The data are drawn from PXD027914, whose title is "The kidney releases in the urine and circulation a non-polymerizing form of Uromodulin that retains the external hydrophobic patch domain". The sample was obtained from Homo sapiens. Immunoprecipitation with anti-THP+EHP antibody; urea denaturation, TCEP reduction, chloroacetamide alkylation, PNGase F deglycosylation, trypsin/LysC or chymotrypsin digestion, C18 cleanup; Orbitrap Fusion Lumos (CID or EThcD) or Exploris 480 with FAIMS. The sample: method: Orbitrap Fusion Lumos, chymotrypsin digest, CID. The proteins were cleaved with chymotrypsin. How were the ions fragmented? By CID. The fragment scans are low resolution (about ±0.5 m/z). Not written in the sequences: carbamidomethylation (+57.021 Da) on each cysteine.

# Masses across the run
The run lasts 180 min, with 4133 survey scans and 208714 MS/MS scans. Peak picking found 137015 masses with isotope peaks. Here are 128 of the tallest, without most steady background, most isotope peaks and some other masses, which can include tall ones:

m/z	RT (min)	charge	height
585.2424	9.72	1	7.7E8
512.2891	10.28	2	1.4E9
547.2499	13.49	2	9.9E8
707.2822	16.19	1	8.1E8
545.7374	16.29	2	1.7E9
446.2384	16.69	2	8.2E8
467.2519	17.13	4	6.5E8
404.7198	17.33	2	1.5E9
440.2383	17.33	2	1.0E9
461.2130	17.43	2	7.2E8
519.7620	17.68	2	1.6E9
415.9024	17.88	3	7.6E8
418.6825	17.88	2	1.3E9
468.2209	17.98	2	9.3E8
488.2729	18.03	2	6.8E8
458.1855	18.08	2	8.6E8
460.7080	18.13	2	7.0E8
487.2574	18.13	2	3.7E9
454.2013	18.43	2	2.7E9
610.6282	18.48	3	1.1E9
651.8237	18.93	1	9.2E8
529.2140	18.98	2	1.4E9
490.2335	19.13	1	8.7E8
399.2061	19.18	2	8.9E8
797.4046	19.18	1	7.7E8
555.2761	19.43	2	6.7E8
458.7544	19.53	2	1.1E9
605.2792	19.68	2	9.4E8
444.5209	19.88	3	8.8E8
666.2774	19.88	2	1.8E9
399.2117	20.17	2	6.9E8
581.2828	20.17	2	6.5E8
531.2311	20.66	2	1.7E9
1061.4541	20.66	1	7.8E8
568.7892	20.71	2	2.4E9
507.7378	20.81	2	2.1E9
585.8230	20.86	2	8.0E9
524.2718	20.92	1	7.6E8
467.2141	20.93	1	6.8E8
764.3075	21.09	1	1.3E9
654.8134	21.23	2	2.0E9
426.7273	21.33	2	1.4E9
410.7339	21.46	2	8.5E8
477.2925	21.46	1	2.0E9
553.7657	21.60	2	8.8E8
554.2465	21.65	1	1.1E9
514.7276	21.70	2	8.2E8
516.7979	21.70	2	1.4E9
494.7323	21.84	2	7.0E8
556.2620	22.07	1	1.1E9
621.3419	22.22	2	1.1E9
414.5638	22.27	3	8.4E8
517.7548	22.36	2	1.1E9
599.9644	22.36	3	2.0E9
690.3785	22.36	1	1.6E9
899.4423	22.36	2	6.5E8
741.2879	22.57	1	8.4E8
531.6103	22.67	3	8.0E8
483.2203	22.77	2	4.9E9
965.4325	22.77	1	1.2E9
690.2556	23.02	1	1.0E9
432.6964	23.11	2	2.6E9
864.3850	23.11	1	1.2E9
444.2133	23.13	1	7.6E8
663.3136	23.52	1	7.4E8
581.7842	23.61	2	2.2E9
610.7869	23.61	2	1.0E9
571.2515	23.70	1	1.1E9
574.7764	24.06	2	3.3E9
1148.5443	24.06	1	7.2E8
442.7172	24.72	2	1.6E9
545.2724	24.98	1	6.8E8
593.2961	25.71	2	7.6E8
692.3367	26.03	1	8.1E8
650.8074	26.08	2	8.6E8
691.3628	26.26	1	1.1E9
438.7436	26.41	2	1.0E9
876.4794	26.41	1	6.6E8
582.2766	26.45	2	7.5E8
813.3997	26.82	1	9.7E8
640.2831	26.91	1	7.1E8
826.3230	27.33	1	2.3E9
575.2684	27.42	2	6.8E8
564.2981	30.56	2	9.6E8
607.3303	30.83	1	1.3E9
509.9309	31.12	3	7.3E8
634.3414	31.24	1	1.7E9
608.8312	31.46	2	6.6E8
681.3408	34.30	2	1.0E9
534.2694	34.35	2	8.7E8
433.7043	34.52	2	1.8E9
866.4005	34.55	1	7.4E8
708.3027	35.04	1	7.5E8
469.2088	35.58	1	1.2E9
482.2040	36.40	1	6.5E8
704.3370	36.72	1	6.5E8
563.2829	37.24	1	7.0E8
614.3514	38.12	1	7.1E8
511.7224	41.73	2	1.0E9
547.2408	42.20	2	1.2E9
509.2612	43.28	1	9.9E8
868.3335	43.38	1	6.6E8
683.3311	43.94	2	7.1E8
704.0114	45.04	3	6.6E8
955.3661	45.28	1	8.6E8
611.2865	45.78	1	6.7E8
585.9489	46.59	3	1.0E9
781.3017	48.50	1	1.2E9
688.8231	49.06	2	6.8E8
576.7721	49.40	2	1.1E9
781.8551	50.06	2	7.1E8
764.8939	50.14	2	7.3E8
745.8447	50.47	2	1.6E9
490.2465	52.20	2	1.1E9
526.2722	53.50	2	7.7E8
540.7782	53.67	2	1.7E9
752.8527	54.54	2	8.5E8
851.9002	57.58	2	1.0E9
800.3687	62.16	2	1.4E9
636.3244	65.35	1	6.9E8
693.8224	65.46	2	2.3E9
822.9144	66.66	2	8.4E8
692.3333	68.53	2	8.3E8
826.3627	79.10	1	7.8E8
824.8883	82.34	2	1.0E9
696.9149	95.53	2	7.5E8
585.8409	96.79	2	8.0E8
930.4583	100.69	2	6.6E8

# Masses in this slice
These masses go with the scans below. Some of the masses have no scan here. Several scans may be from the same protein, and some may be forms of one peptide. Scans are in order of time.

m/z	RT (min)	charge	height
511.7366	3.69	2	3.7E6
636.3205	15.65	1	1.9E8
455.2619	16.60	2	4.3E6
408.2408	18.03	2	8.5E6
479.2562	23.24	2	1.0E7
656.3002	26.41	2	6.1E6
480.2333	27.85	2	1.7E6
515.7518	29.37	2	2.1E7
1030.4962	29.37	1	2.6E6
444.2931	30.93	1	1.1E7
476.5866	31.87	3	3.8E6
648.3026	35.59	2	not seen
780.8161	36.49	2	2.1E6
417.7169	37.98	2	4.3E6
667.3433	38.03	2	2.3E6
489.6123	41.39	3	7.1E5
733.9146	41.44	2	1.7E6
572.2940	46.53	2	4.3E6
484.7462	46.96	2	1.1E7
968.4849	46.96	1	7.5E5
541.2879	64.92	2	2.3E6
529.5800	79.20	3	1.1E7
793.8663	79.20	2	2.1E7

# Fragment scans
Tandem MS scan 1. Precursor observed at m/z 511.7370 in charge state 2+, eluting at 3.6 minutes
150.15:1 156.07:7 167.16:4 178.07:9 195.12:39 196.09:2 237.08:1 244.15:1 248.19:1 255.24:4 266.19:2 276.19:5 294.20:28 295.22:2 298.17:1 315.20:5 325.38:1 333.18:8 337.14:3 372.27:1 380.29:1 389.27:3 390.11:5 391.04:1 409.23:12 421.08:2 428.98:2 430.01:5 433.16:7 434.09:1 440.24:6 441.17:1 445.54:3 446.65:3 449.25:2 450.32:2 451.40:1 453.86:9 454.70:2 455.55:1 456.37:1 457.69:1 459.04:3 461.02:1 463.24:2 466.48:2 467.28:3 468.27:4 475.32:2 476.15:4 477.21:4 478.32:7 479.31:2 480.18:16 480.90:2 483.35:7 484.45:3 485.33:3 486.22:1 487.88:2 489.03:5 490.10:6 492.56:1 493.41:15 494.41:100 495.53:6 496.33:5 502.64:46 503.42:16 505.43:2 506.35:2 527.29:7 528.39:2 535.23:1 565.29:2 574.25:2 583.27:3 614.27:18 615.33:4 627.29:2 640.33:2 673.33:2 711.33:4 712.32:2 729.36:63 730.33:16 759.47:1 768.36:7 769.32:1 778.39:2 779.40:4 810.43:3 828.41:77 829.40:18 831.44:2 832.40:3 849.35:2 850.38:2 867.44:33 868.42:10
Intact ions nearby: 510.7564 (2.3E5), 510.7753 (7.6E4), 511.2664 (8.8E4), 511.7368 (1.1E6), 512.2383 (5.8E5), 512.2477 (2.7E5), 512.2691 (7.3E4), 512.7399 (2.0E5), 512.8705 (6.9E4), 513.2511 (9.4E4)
Fragment matches: 156.07 (y1 +H); 255.24 (y2 +V); 440.24 (y4 +GQ); 527.29 (y5 +S); 614.27 (y6 +S); 729.36 (y7 +D); 828.41 (y8 +V); 195.12 (b2 +GH); 294.20 (b3 +V); 409.23 (b4 +D); 583.27 (b6 +SS); 768.36 (b8 +GQ); 867.44 (b9 +V); 711.33 (y7-18); 810.43 (y8-18); 178.07 (b2-17); 276.19 (b3-18); 478.32 (b5-18); 849.35 (b9-18); 167.16 (a2); 468.27 (a5); 502.64 (precursor-18(2+)); 441.17 (y4 isotope); 479.31 (b5-18 isotope); 528.39 (y5 isotope); 615.33 (y6 isotope); 730.33 (y7 isotope); 769.32 (b8 isotope); 829.40 (y8 isotope); 868.42 (b9 isotope)
Interpretation: GHVDSSGQVH, probability 99%

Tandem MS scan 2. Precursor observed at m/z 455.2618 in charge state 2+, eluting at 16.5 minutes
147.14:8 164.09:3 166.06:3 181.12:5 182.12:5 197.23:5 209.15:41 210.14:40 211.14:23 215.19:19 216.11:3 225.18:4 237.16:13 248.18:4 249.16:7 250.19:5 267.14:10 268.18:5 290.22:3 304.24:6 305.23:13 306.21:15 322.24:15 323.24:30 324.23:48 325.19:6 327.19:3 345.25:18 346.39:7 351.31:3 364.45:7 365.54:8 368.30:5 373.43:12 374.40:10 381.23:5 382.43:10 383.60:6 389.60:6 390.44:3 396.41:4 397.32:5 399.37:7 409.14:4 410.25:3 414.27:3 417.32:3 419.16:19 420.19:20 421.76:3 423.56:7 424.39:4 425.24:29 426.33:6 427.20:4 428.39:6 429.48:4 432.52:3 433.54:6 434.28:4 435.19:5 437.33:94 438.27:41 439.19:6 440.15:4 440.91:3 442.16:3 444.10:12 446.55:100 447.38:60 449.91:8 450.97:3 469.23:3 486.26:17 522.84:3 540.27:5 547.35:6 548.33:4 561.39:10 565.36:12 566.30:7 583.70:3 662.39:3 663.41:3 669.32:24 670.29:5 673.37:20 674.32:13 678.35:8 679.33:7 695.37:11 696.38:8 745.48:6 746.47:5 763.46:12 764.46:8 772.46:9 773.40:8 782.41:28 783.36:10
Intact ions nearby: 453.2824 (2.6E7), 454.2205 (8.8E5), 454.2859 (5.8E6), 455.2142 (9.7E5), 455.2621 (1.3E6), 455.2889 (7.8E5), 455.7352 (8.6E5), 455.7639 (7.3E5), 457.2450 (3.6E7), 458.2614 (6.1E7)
Fragment matches: 147.14 (y1 +Q); 248.18 (y2 +T); 345.25 (y3 +P); 673.37 (y6 +KSL); 772.46 (y7 +V); 237.16 (b2 +HV); 565.36 (b5 +KSL); 662.39 (b6 +P); 763.46 (b7 +T); 382.43 (b7(2+)); 327.19 (y3-18); 434.28 (b4-18); 547.35 (b5-18); 745.48 (b7-18); 209.15 (a2); 446.55 (precursor-18(2+))
Interpretation: HVKSLPTQ, probability 99%

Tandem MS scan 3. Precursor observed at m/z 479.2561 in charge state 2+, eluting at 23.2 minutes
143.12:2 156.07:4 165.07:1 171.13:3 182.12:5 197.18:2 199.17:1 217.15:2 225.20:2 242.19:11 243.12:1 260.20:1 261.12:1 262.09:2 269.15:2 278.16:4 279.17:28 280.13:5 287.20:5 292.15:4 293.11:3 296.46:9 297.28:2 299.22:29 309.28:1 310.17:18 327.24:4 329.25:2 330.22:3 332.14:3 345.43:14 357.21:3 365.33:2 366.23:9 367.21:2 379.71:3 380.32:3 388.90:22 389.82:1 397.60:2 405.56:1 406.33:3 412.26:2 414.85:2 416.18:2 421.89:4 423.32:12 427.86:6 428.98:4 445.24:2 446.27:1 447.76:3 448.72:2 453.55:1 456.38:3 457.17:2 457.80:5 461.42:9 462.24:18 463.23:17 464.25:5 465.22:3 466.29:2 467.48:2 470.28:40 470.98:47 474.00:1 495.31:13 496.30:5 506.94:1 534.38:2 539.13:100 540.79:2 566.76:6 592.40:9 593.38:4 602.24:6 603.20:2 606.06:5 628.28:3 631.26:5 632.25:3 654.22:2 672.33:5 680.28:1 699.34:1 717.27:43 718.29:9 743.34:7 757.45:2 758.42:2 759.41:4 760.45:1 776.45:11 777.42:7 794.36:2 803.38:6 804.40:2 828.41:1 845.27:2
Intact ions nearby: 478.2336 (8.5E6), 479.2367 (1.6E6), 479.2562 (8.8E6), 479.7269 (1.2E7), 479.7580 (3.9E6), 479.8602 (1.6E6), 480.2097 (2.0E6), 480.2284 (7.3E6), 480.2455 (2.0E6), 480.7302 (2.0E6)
Fragment matches: 182.12 (y1 +Y); 366.23 (y3 +PS); 463.23 (y4 +P); 631.26 (y6 +PA); 327.24 (b3 +TPK); 495.31 (b5 +PA); 592.40 (b6 +P); 345.43 (b7(2+) +P); 776.45 (b8 +S); 388.90 (b8(2+)); 445.24 (y4-18); 310.17 (b3-17); 406.33 (b4-18); 672.33 (b7-17); 171.13 (a2); 299.22 (a3); 470.28 (precursor-18(2+)); 367.21 (y3 isotope); 464.25 (y4 isotope); 496.30 (b5 isotope); 593.38 (b6 isotope); 777.42 (b8 isotope)
Interpretation: TPKPAPPSY, probability 99%

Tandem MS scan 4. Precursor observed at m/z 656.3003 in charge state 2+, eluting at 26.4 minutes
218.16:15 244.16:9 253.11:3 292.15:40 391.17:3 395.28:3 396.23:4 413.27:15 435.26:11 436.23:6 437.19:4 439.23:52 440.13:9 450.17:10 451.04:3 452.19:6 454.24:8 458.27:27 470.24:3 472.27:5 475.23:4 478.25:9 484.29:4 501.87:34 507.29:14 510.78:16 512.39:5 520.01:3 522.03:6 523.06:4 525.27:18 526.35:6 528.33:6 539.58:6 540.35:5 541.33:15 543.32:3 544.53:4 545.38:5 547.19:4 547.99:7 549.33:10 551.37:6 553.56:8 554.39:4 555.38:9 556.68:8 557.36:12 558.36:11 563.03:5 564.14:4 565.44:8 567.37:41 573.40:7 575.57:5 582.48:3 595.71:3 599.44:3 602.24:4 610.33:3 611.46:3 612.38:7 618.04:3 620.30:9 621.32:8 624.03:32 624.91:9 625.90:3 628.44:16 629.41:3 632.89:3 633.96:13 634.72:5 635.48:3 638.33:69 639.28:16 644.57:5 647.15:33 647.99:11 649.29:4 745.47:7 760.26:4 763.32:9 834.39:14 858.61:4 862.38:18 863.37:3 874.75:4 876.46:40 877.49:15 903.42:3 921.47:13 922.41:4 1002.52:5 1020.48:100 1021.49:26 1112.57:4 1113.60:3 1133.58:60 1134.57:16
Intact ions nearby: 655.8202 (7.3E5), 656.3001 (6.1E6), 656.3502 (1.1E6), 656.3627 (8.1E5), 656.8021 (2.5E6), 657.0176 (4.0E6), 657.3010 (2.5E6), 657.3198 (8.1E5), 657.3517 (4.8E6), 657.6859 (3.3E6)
Fragment matches: 292.15 (y2 +IC); 391.17 (y3 +V); 478.25 (y4 +S); 549.33 (y5 +A); 862.38 (y8 +PTD); 450.17 (b4); 547.19 (b5 +P); 763.32 (b7 +TD); 834.39 (b8 +A); 921.47 (b9 +S); 1020.48 (b10 +V); 510.78 (b10(2+)); 1133.58 (b11 +I); 567.37 (b11(2+)); 903.42 (b9-18); 1002.52 (b10-18); 620.30 (a6); 647.15 (precursor-18(2+)); 451.04 (b4 isotope); 863.37 (y8 isotope); 922.41 (b9 isotope); 1021.49 (b10 isotope); 1134.57 (b11 isotope)
Interpretation: KM(+15.99)SSPTDASVIC, probability 99%

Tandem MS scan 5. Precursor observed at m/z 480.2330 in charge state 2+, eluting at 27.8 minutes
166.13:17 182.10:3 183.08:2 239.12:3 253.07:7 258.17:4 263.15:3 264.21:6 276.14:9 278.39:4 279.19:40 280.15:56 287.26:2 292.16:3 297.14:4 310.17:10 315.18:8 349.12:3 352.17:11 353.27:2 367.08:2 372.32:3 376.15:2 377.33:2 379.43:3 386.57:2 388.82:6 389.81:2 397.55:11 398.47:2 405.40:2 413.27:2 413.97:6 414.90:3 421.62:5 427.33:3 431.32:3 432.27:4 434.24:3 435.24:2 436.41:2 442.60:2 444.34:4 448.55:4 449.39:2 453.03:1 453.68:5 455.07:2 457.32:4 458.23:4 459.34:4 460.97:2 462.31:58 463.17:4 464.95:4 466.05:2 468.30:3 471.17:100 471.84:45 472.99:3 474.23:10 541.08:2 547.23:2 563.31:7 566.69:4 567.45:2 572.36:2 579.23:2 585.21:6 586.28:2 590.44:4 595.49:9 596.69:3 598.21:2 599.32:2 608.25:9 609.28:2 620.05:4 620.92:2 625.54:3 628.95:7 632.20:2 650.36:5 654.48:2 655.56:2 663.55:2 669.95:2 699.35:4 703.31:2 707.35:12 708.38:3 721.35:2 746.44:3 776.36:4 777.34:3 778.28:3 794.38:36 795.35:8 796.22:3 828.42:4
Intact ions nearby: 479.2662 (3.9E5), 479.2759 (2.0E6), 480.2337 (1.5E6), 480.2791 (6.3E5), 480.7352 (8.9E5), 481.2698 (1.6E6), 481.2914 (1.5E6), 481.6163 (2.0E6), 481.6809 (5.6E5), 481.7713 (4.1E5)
Fragment matches: 166.13 (y1 +F); 253.07 (y2 +S); 310.17 (y3 +G); 608.25 (y6 +PNS); 721.35 (y7 +I); 239.12 (b2 +TH); 352.17 (b3 +I); 563.31 (b5 +PN); 650.36 (b6 +S); 707.35 (b7 +G); 794.38 (b8 +S); 292.16 (y3-18); 431.32 (b4-18); 776.36 (b8-18); 471.17 (precursor-18(2+)); 353.27 (b3 isotope); 609.28 (y6 isotope); 708.38 (b7 isotope); 795.35 (b8 isotope)
Interpretation: THIPNSGSF, probability 99%

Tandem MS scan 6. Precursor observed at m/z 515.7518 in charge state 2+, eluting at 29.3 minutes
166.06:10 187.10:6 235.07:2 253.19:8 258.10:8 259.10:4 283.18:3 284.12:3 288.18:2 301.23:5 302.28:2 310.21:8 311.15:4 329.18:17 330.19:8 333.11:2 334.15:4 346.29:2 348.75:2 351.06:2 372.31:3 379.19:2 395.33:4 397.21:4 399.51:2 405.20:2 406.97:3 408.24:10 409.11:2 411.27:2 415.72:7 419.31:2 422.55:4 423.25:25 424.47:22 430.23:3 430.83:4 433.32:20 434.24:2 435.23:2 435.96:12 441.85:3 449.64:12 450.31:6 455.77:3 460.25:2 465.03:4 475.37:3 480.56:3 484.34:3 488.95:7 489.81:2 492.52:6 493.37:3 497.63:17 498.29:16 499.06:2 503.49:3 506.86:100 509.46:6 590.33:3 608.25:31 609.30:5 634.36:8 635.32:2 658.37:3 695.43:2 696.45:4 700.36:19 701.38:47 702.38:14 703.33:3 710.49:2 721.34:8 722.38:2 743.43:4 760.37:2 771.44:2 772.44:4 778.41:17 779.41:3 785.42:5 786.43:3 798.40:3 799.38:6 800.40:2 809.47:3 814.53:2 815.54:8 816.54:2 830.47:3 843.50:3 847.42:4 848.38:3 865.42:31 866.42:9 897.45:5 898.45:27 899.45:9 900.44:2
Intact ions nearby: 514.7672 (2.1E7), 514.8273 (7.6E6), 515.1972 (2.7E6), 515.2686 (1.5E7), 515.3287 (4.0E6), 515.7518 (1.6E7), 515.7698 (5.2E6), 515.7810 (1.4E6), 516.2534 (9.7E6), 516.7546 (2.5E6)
Against scan 5, the neutral mass is about 71.04 Da heavier. Recurring here: that scan's y1, y2 and y6. Shifted by that mass: scan 5's b3 to 423.25 (b4 here), b5 to 634.36 (b6 here), b7 to 778.41 (b8 here), b8 to 865.42 (b9 here).
Fragment matches: 166.06 (y1 +F); 253.19 (y2 +S); 397.21 (y4 +SG); 608.25 (y6 +PN); 423.25 (b4); 634.36 (b6 +PN); 778.41 (b8 +SG); 865.42 (b9 +S); 433.32 (b9(2+)); 379.19 (y4-18); 590.33 (y6-18); 405.20 (b4-18); 760.37 (b8-18); 847.42 (b9-18); 395.33 (a4); 721.34 (y7 or b7); 506.86 (precursor-18(2+)); 609.30 (y6 isotope); 635.32 (b6 isotope); 779.41 (b8 isotope); 866.42 (b9 isotope)
Interpretation: ATHIPNSGSF, probability 99%

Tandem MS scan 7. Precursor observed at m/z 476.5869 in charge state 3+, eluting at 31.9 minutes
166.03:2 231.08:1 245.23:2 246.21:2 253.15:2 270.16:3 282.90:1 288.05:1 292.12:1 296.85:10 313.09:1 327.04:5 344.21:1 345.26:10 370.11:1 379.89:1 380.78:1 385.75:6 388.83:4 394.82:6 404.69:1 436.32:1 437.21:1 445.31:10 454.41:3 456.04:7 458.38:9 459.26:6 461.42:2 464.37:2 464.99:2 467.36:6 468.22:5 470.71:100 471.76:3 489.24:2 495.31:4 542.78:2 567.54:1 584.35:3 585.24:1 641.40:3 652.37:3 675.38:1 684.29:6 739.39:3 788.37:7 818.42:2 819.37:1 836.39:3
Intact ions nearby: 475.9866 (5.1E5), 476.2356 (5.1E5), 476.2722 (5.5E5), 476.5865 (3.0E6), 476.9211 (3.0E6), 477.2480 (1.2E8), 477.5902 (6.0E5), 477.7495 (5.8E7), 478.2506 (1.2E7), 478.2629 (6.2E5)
Compared with scan 3, this peptide measures about 470.24 Da heavier. Recurring here: scan 3's b5, b7(2+) and b8(2+). Moved by the same mass: that scan's y1 to 652.37 (y4 here), y3 to 836.39 (y6 here).
Fragment matches: 652.37 (y4); 739.39 (y5 +S); 836.39 (y6 +P); 495.31 (b5); 296.85 (b6(2+) +P); 345.26 (b7(2+) +P); 388.83 (b8(2+) +S); 458.38 (y7-18(2+)); 461.42 (b9-18(2+))
Interpretation: TPKPAPPSYQRW, probability 99%

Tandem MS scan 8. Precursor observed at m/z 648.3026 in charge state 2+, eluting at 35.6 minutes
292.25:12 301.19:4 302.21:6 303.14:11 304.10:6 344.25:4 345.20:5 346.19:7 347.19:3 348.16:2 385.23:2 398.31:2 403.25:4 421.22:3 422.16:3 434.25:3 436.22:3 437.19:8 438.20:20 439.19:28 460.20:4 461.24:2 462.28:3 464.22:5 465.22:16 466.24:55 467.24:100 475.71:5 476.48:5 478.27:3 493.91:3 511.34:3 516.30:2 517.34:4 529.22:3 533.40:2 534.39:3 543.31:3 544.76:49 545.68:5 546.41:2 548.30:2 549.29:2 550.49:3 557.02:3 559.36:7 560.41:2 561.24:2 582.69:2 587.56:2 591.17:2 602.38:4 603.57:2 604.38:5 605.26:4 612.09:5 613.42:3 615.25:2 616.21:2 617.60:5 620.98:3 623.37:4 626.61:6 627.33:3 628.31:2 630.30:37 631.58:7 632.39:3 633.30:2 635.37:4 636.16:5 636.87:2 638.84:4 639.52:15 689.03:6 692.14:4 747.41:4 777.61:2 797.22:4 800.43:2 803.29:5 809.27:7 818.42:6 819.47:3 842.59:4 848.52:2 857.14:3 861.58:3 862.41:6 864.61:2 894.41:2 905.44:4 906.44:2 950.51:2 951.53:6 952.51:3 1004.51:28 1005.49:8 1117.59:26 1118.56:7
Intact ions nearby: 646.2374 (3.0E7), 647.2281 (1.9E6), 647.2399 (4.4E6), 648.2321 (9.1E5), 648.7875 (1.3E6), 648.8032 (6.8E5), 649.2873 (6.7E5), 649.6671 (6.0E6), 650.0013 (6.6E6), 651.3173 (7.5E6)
Against scan 4, this peptide measures about 16.00 Da lighter. Recurring here: that scan's y2, y4, y5 and y8. Shifted by that mass: that scan's b4 to 434.25, b8 to 818.42, b9 to 905.44, b10 to 1004.51, b11 to 1117.59.
Fragment matches: 292.25 (y2 +IC); 478.27 (y4 +SV); 549.29 (y5 +A); 862.41 (y8 +PTD); 434.25 (b4); 818.42 (b8); 905.44 (b9 +S); 1004.51 (b10 +V); 1117.59 (b11 +I); 800.43 (b8-18); 639.52 (precursor-18(2+)); 819.47 (b8 isotope); 906.44 (b9 isotope); 1005.49 (b10 isotope); 1118.56 (b11 isotope)
Interpretation: KMSSPTDASVIC, probability 90%

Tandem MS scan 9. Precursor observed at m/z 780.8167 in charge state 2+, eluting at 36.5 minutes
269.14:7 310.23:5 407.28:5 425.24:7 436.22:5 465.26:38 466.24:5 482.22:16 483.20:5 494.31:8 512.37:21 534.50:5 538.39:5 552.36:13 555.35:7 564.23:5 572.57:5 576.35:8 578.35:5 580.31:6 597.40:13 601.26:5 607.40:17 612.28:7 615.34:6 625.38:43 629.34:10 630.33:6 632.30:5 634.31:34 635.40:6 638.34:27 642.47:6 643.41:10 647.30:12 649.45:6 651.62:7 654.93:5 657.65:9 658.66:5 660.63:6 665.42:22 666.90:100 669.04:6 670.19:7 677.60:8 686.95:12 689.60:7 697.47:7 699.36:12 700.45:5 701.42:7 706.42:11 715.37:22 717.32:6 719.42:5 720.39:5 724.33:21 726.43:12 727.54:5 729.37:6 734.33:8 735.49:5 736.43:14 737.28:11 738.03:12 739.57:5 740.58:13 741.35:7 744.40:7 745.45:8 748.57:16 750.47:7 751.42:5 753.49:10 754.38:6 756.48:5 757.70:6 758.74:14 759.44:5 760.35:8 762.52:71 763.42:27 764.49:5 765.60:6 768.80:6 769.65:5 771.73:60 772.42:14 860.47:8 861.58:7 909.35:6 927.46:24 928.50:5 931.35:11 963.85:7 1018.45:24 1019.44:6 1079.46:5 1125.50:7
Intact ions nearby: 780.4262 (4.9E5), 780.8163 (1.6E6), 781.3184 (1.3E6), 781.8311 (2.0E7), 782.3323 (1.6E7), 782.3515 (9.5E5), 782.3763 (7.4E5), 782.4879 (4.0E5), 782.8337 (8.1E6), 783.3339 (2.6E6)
Fragment matches: 436.22 (y4); 634.31 (y6 +PT); 931.35 (y8 +CH); 1018.45 (y9 +S); 638.34 (y11(2+) +PC); 666.90 (y12(2+) +G); 724.33 (y13(2+) +D); 927.46 (b8); 1125.50 (b10 +PT); 643.41 (b11(2+) +C); 686.95 (b12(2+) +S); 753.49 (y7-18); 612.28 (b6-18); 909.35 (b8-18); 715.37 (b13(2+) or y13-18(2+)); 771.73 (precursor-18(2+)); 635.40 (y6 isotope); 754.38 (y7-18 isotope); 928.50 (b8 isotope); 1019.44 (y9 isotope)
Interpretation: LDGPCSCHPTCSGL, probability 99%

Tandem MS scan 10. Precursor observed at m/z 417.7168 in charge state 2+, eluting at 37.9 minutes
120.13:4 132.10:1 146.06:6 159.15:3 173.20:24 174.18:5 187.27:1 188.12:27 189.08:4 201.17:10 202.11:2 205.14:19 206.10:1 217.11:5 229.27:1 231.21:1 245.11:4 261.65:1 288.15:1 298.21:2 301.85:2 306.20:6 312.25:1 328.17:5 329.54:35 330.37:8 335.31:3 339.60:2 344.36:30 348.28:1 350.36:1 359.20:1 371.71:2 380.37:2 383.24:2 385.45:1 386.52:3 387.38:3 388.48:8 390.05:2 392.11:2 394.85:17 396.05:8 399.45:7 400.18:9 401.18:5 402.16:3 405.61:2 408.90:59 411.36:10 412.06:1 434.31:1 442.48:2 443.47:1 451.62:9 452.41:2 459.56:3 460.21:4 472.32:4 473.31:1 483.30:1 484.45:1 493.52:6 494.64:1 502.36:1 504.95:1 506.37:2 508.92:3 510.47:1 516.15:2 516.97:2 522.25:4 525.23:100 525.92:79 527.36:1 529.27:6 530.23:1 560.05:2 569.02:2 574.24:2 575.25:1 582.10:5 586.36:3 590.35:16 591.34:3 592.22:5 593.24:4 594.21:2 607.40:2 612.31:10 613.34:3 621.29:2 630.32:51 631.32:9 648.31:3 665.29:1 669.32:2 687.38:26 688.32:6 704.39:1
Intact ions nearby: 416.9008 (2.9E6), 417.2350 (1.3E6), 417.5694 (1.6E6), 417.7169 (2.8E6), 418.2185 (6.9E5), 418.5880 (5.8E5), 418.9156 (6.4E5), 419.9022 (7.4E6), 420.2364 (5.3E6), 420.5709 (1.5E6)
Fragment matches: 205.14 (y1 +W); 306.20 (y2 +T); 590.35 (y5 +RAG); 687.38 (y6 +P); 344.36 (y6(2+)); 245.11 (b2 +FP); 472.32 (b4 +RA); 529.27 (b5 +G); 630.32 (b6 +T); 188.12 (y1-17); 669.32 (y6-18); 383.24 (b3-18); 612.31 (b6-18); 217.11 (a2); 408.90 (precursor-18(2+)); 159.15 (W immonium); 473.31 (b4 isotope); 530.23 (b5 isotope); 591.34 (y5 isotope); 631.32 (b6 isotope); 688.32 (y6 isotope)
Interpretation: FPRAGTW, probability 99%

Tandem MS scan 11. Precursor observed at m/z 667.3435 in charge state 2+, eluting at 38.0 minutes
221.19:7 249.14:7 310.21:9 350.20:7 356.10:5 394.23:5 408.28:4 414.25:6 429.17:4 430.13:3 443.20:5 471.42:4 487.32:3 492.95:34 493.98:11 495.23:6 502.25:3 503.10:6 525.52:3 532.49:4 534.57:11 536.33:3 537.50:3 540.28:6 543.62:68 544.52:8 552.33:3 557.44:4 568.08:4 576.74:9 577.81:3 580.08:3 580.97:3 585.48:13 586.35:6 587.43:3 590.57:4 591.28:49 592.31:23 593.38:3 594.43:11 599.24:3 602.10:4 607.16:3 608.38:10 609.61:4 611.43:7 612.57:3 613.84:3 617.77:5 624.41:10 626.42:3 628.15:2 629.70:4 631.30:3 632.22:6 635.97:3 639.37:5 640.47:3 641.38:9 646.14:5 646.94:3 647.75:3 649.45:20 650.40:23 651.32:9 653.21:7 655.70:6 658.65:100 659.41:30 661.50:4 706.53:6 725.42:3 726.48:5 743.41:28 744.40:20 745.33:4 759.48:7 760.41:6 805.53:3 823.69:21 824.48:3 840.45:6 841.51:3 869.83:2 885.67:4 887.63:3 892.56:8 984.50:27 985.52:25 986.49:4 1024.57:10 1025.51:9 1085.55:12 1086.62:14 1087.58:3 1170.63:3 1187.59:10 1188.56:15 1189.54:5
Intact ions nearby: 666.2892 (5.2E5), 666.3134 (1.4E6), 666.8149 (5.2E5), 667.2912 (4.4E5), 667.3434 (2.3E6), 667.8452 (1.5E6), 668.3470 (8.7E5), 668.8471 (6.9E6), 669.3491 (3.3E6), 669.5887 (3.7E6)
Fragment matches: 310.21 (y2 +YQ); 591.28 (y5 +PPS); 984.50 (y9); 492.95 (y9(2+)); 1085.55 (y10 +T); 543.62 (y10(2+)); 249.14 (b2 +TF); 350.20 (b3 +T); 743.41 (b7); 840.45 (b8 +P); 1024.57 (b10 +PS); 1187.59 (b11 +Y); 594.43 (b11(2+)); 429.17 (b4-18); 725.42 (b7-18); 1170.63 (b11-17); 221.19 (a2); 658.65 (precursor-18(2+)); 592.31 (y5 isotope); 841.51 (b8 isotope)
Interpretation: TFTPKPAPPSYQ, probability 99%

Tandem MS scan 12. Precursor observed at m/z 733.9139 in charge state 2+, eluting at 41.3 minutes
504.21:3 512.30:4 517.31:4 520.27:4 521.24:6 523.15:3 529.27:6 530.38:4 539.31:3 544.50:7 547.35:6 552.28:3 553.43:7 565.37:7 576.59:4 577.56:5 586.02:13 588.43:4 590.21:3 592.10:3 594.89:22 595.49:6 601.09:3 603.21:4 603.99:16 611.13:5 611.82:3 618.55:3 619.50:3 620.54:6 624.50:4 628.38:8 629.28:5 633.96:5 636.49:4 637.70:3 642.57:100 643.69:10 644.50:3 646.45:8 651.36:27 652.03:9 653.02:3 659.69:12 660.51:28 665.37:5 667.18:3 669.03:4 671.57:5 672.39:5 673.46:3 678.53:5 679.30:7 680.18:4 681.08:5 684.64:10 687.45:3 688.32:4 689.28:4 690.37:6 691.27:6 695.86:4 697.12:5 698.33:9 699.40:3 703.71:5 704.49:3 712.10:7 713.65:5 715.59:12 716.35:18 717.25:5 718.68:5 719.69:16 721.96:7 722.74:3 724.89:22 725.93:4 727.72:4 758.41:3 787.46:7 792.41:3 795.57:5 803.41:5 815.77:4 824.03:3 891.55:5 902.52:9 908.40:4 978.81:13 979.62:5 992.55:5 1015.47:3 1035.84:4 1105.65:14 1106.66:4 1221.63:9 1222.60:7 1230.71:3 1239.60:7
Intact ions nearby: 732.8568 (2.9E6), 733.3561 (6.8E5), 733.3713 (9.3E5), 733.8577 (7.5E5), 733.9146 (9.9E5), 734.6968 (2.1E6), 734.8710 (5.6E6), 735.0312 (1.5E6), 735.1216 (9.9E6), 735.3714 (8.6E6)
Against scan 2, this peptide measures about 557.30 Da heavier. Shared peaks include that scan's b5. Moved by the same mass: that scan's y3 to 902.52 (y8 here), y6 to 1230.71 (y11 here).
Fragment matches: 902.52 (y8); 1230.71 (y11 +KSL); 565.37 (b5); 891.55 (b8 +PTQ); 992.55 (b9 +T); 1105.65 (b10 +I); 603.99 (b11(2+) +T); 660.51 (b12(2+) +I); 787.46 (y7-18); 547.35 (b5-18); 724.89 (precursor-18(2+)); 1106.66 (b10 isotope)
Interpretation: HVKSLPTQTITIE, probability 99%

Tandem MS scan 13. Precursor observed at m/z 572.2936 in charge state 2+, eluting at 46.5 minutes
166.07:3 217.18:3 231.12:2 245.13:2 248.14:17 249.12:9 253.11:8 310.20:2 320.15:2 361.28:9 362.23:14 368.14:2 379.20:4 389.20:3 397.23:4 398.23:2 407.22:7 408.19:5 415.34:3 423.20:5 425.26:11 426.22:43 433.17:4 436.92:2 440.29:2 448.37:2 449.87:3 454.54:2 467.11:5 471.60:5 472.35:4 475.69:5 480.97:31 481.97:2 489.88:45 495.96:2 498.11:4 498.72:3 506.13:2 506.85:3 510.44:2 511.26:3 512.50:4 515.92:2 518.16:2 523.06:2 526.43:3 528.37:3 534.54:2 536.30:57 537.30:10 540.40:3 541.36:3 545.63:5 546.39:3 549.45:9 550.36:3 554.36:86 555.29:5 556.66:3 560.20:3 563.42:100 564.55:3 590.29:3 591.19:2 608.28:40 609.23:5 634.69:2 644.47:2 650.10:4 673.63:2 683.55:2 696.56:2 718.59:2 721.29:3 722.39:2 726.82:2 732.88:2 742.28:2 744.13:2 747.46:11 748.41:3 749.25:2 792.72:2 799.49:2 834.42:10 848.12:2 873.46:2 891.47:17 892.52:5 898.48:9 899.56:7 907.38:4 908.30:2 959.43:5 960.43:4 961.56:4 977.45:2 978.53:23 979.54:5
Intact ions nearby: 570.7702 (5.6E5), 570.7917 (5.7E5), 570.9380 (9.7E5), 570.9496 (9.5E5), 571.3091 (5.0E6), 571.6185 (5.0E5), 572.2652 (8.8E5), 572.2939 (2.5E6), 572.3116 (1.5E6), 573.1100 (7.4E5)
Against scan 6, the neutral mass is about 113.08 Da heavier. Shared peaks include scan 6's y1, y2, y4 and y6. Moved by the same mass, divided by the ion's charge: that scan's b4 to 536.30 (b5 here), b6 to 747.46 (b7 here), b8 to 891.47 (b9 here), b9 to 978.53 (b10 here), b9(2+) to 489.88 (b10(2+) here).
Fragment matches: 166.07 (y1 +F); 253.11 (y2 +S); 310.20 (y3 +G); 397.23 (y4 +S); 511.26 (y5 +N); 608.28 (y6 +P); 721.29 (y7 +I); 959.43 (y9 +TH); 423.20 (b4); 536.30 (b5 +I); 747.46 (b7 +PN); 834.42 (b8 +S); 891.47 (b9 +G); 978.53 (b10 +S); 489.88 (b10(2+)); 379.20 (y4-18); 590.29 (y6-18); 873.46 (b9-18); 563.42 (precursor-18(2+)); 537.30 (b5 isotope); 609.23 (y6 isotope); 748.41 (b7 isotope); 892.52 (b9 isotope); 979.54 (b10 isotope)
Interpretation: LATHIPNSGSF, probability 99%

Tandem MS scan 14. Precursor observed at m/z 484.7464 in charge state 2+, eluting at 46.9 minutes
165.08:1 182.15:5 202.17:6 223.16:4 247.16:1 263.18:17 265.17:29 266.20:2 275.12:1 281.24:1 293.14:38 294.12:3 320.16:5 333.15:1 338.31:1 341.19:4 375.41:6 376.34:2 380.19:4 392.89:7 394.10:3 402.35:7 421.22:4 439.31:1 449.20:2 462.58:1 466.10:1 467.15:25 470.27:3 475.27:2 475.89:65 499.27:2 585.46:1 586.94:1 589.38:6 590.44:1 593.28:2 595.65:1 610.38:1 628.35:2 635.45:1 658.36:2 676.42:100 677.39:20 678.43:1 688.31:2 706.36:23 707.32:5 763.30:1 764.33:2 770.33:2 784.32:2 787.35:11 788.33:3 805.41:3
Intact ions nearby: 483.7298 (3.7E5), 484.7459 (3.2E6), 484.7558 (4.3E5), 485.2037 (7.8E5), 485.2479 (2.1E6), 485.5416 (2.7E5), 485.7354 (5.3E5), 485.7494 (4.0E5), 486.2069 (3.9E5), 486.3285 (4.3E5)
Fragment matches: 263.18 (y2 +PF); 589.38 (y5 +GRI); 676.42 (y6 +S); 805.41 (y7 +E); 293.14 (b2 +YE); 380.19 (b3 +S); 593.28 (b5 +GR); 706.36 (b6 +I); 658.36 (y6-18); 787.35 (y7-18); 688.31 (b6-18); 265.17 (a2); 475.89 (precursor-18(2+)); 590.44 (y5 isotope); 677.39 (y6 isotope); 707.32 (b6 isotope)
Interpretation: YESGRIPF, probability 99%

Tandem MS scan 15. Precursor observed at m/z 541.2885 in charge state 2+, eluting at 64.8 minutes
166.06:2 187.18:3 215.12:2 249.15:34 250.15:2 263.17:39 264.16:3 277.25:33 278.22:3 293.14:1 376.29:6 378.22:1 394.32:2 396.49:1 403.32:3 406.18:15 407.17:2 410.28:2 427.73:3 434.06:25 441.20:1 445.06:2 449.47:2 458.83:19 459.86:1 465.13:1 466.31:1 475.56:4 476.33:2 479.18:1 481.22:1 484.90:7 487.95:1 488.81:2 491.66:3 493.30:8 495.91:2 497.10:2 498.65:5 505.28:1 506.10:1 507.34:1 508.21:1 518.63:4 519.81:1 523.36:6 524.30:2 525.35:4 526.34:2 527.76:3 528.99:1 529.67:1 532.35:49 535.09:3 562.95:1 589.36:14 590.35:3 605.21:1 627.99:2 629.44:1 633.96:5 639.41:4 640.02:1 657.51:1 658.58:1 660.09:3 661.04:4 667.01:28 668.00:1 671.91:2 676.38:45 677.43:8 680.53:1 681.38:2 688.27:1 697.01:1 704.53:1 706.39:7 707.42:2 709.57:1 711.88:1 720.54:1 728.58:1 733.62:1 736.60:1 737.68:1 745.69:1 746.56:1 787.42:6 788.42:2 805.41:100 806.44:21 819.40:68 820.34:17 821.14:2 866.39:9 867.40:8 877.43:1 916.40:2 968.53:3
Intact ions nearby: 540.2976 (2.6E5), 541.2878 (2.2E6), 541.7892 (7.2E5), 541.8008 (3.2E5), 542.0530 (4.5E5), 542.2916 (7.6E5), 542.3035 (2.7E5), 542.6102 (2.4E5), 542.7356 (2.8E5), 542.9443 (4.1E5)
Against scan 14, this peptide measures about 113.08 Da heavier. The peaks in common include scan 14's y2, y5, y6 and y7. Shifted by that mass: that scan's b2 to 406.18 (b3 here), b3 to 493.30 (b4 here), b5 to 706.39 (b6 here), b6 to 819.40 (b7 here).
Fragment matches: 263.17 (y2 +PF); 376.29 (y3 +I); 589.36 (y5 +GR); 676.38 (y6 +S); 805.41 (y7 +E); 403.32 (y7(2+)); 968.53 (y8 +Y); 484.90 (y8(2+)); 277.25 (b2 +LY); 406.18 (b3 +E); 493.30 (b4 +S); 706.39 (b6 +GR); 819.40 (b7 +I); 916.40 (b8 +P); 458.83 (b8(2+)); 787.42 (y7-18); 249.15 (a2); 407.17 (b3 isotope); 590.35 (y5 isotope); 677.43 (y6 isotope); 707.42 (b6 isotope); 806.44 (y7 isotope); 820.34 (b7 isotope)
Interpretation: LYESGRIPF, probability 99%

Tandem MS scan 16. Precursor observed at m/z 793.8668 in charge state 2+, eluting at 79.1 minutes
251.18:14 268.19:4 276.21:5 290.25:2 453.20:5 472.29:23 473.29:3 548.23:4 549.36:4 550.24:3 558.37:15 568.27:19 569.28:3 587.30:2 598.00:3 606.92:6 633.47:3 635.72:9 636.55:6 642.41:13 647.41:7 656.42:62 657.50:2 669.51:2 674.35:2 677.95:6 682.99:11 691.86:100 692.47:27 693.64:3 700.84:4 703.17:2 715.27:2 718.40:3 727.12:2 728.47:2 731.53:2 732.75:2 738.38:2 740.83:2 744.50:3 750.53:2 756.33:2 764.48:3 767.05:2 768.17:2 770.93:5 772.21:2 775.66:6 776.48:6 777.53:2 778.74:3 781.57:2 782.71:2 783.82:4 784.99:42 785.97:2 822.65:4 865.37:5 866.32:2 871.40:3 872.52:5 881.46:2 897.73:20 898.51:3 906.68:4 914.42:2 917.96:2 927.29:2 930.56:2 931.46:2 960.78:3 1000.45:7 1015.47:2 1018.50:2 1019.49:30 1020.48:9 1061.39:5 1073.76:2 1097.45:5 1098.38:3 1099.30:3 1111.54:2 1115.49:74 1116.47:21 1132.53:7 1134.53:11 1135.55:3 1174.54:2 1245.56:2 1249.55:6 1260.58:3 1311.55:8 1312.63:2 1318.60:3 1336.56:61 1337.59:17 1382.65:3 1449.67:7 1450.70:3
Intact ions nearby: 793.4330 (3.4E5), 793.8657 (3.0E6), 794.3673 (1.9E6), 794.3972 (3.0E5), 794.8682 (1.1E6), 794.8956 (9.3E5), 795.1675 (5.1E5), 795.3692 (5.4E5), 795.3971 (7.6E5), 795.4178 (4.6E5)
Fragment matches: 276.21 (y2 +AW); 472.29 (y4 +PV); 587.30 (y5 +D); 872.52 (y7 +RE); 1019.49 (y8 +F); 1134.53 (y9 +D); 1249.55 (y10 +D); 1336.56 (y11 +S); 1449.67 (y12 +L); 251.18 (b2 +HL); 453.20 (b4 +SD); 568.27 (b5 +D); 715.27 (b6 +F); 871.40 (b7 +R); 1000.45 (b8 +E); 1115.49 (b9 +D); 558.37 (b9(2+)); 1311.55 (b11 +PV); 656.42 (b11(2+)); 1382.65 (b12 +A); 691.86 (b12(2+)); 1318.60 (y11-18); 1097.45 (b9-18); 682.99 (b12-18(2+)); 784.99 (precursor-18(2+)); 473.29 (y4 isotope); 1020.48 (y8 isotope); 1135.55 (y9 isotope); 1312.63 (b11 isotope); 1337.59 (y11 isotope); 1450.70 (y12 isotope)
Interpretation: HLSDDFREDPVAW, probability 99%

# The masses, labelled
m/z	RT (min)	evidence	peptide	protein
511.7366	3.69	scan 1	GHVDSSGQVH	SUSD2
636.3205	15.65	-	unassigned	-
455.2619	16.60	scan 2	HVKSLPTQ	SUSD2
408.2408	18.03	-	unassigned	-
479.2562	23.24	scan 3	TPKPAPPSY	SUSD2
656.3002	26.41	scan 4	KM(+15.99)SSPTDASVIC	SUSD2
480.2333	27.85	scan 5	THIPNSGSF	SUSD2
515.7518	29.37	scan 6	ATHIPNSGSF	SUSD2
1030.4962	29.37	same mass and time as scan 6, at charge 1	ATHIPNSGSF	SUSD2
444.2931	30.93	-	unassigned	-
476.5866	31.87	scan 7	TPKPAPPSYQRW	SUSD2
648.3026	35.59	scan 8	KMSSPTDASVIC	SUSD2
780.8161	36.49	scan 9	LDGPCSCHPTCSGL	SUSD2
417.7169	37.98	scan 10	FPRAGTW	SUSD2
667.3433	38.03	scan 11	TFTPKPAPPSYQ	SUSD2
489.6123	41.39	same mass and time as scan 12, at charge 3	HVKSLPTQTITIE	SUSD2
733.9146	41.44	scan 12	HVKSLPTQTITIE	SUSD2
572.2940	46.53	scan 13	LATHIPNSGSF	SUSD2
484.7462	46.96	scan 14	YESGRIPF	SUSD2
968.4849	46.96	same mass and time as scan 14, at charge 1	YESGRIPF	SUSD2
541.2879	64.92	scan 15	LYESGRIPF	SUSD2
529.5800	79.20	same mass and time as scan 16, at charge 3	HLSDDFREDPVAW	SUSD2
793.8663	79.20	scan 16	HLSDDFREDPVAW	SUSD2

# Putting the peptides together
- Scans 1, 2, 3, 4, 5, 6, 7, 8, 9, 10, 11, 12, 13, 14, 15 and 16: 15 peptides of Sushi domain-containing protein 2 (SUSD2, Q9UGT4). These scans cover residues 38-51, 84-95, 105-114, 120-128, 138-144, 183-195, 220-244 and 276-288 of its 822 residues.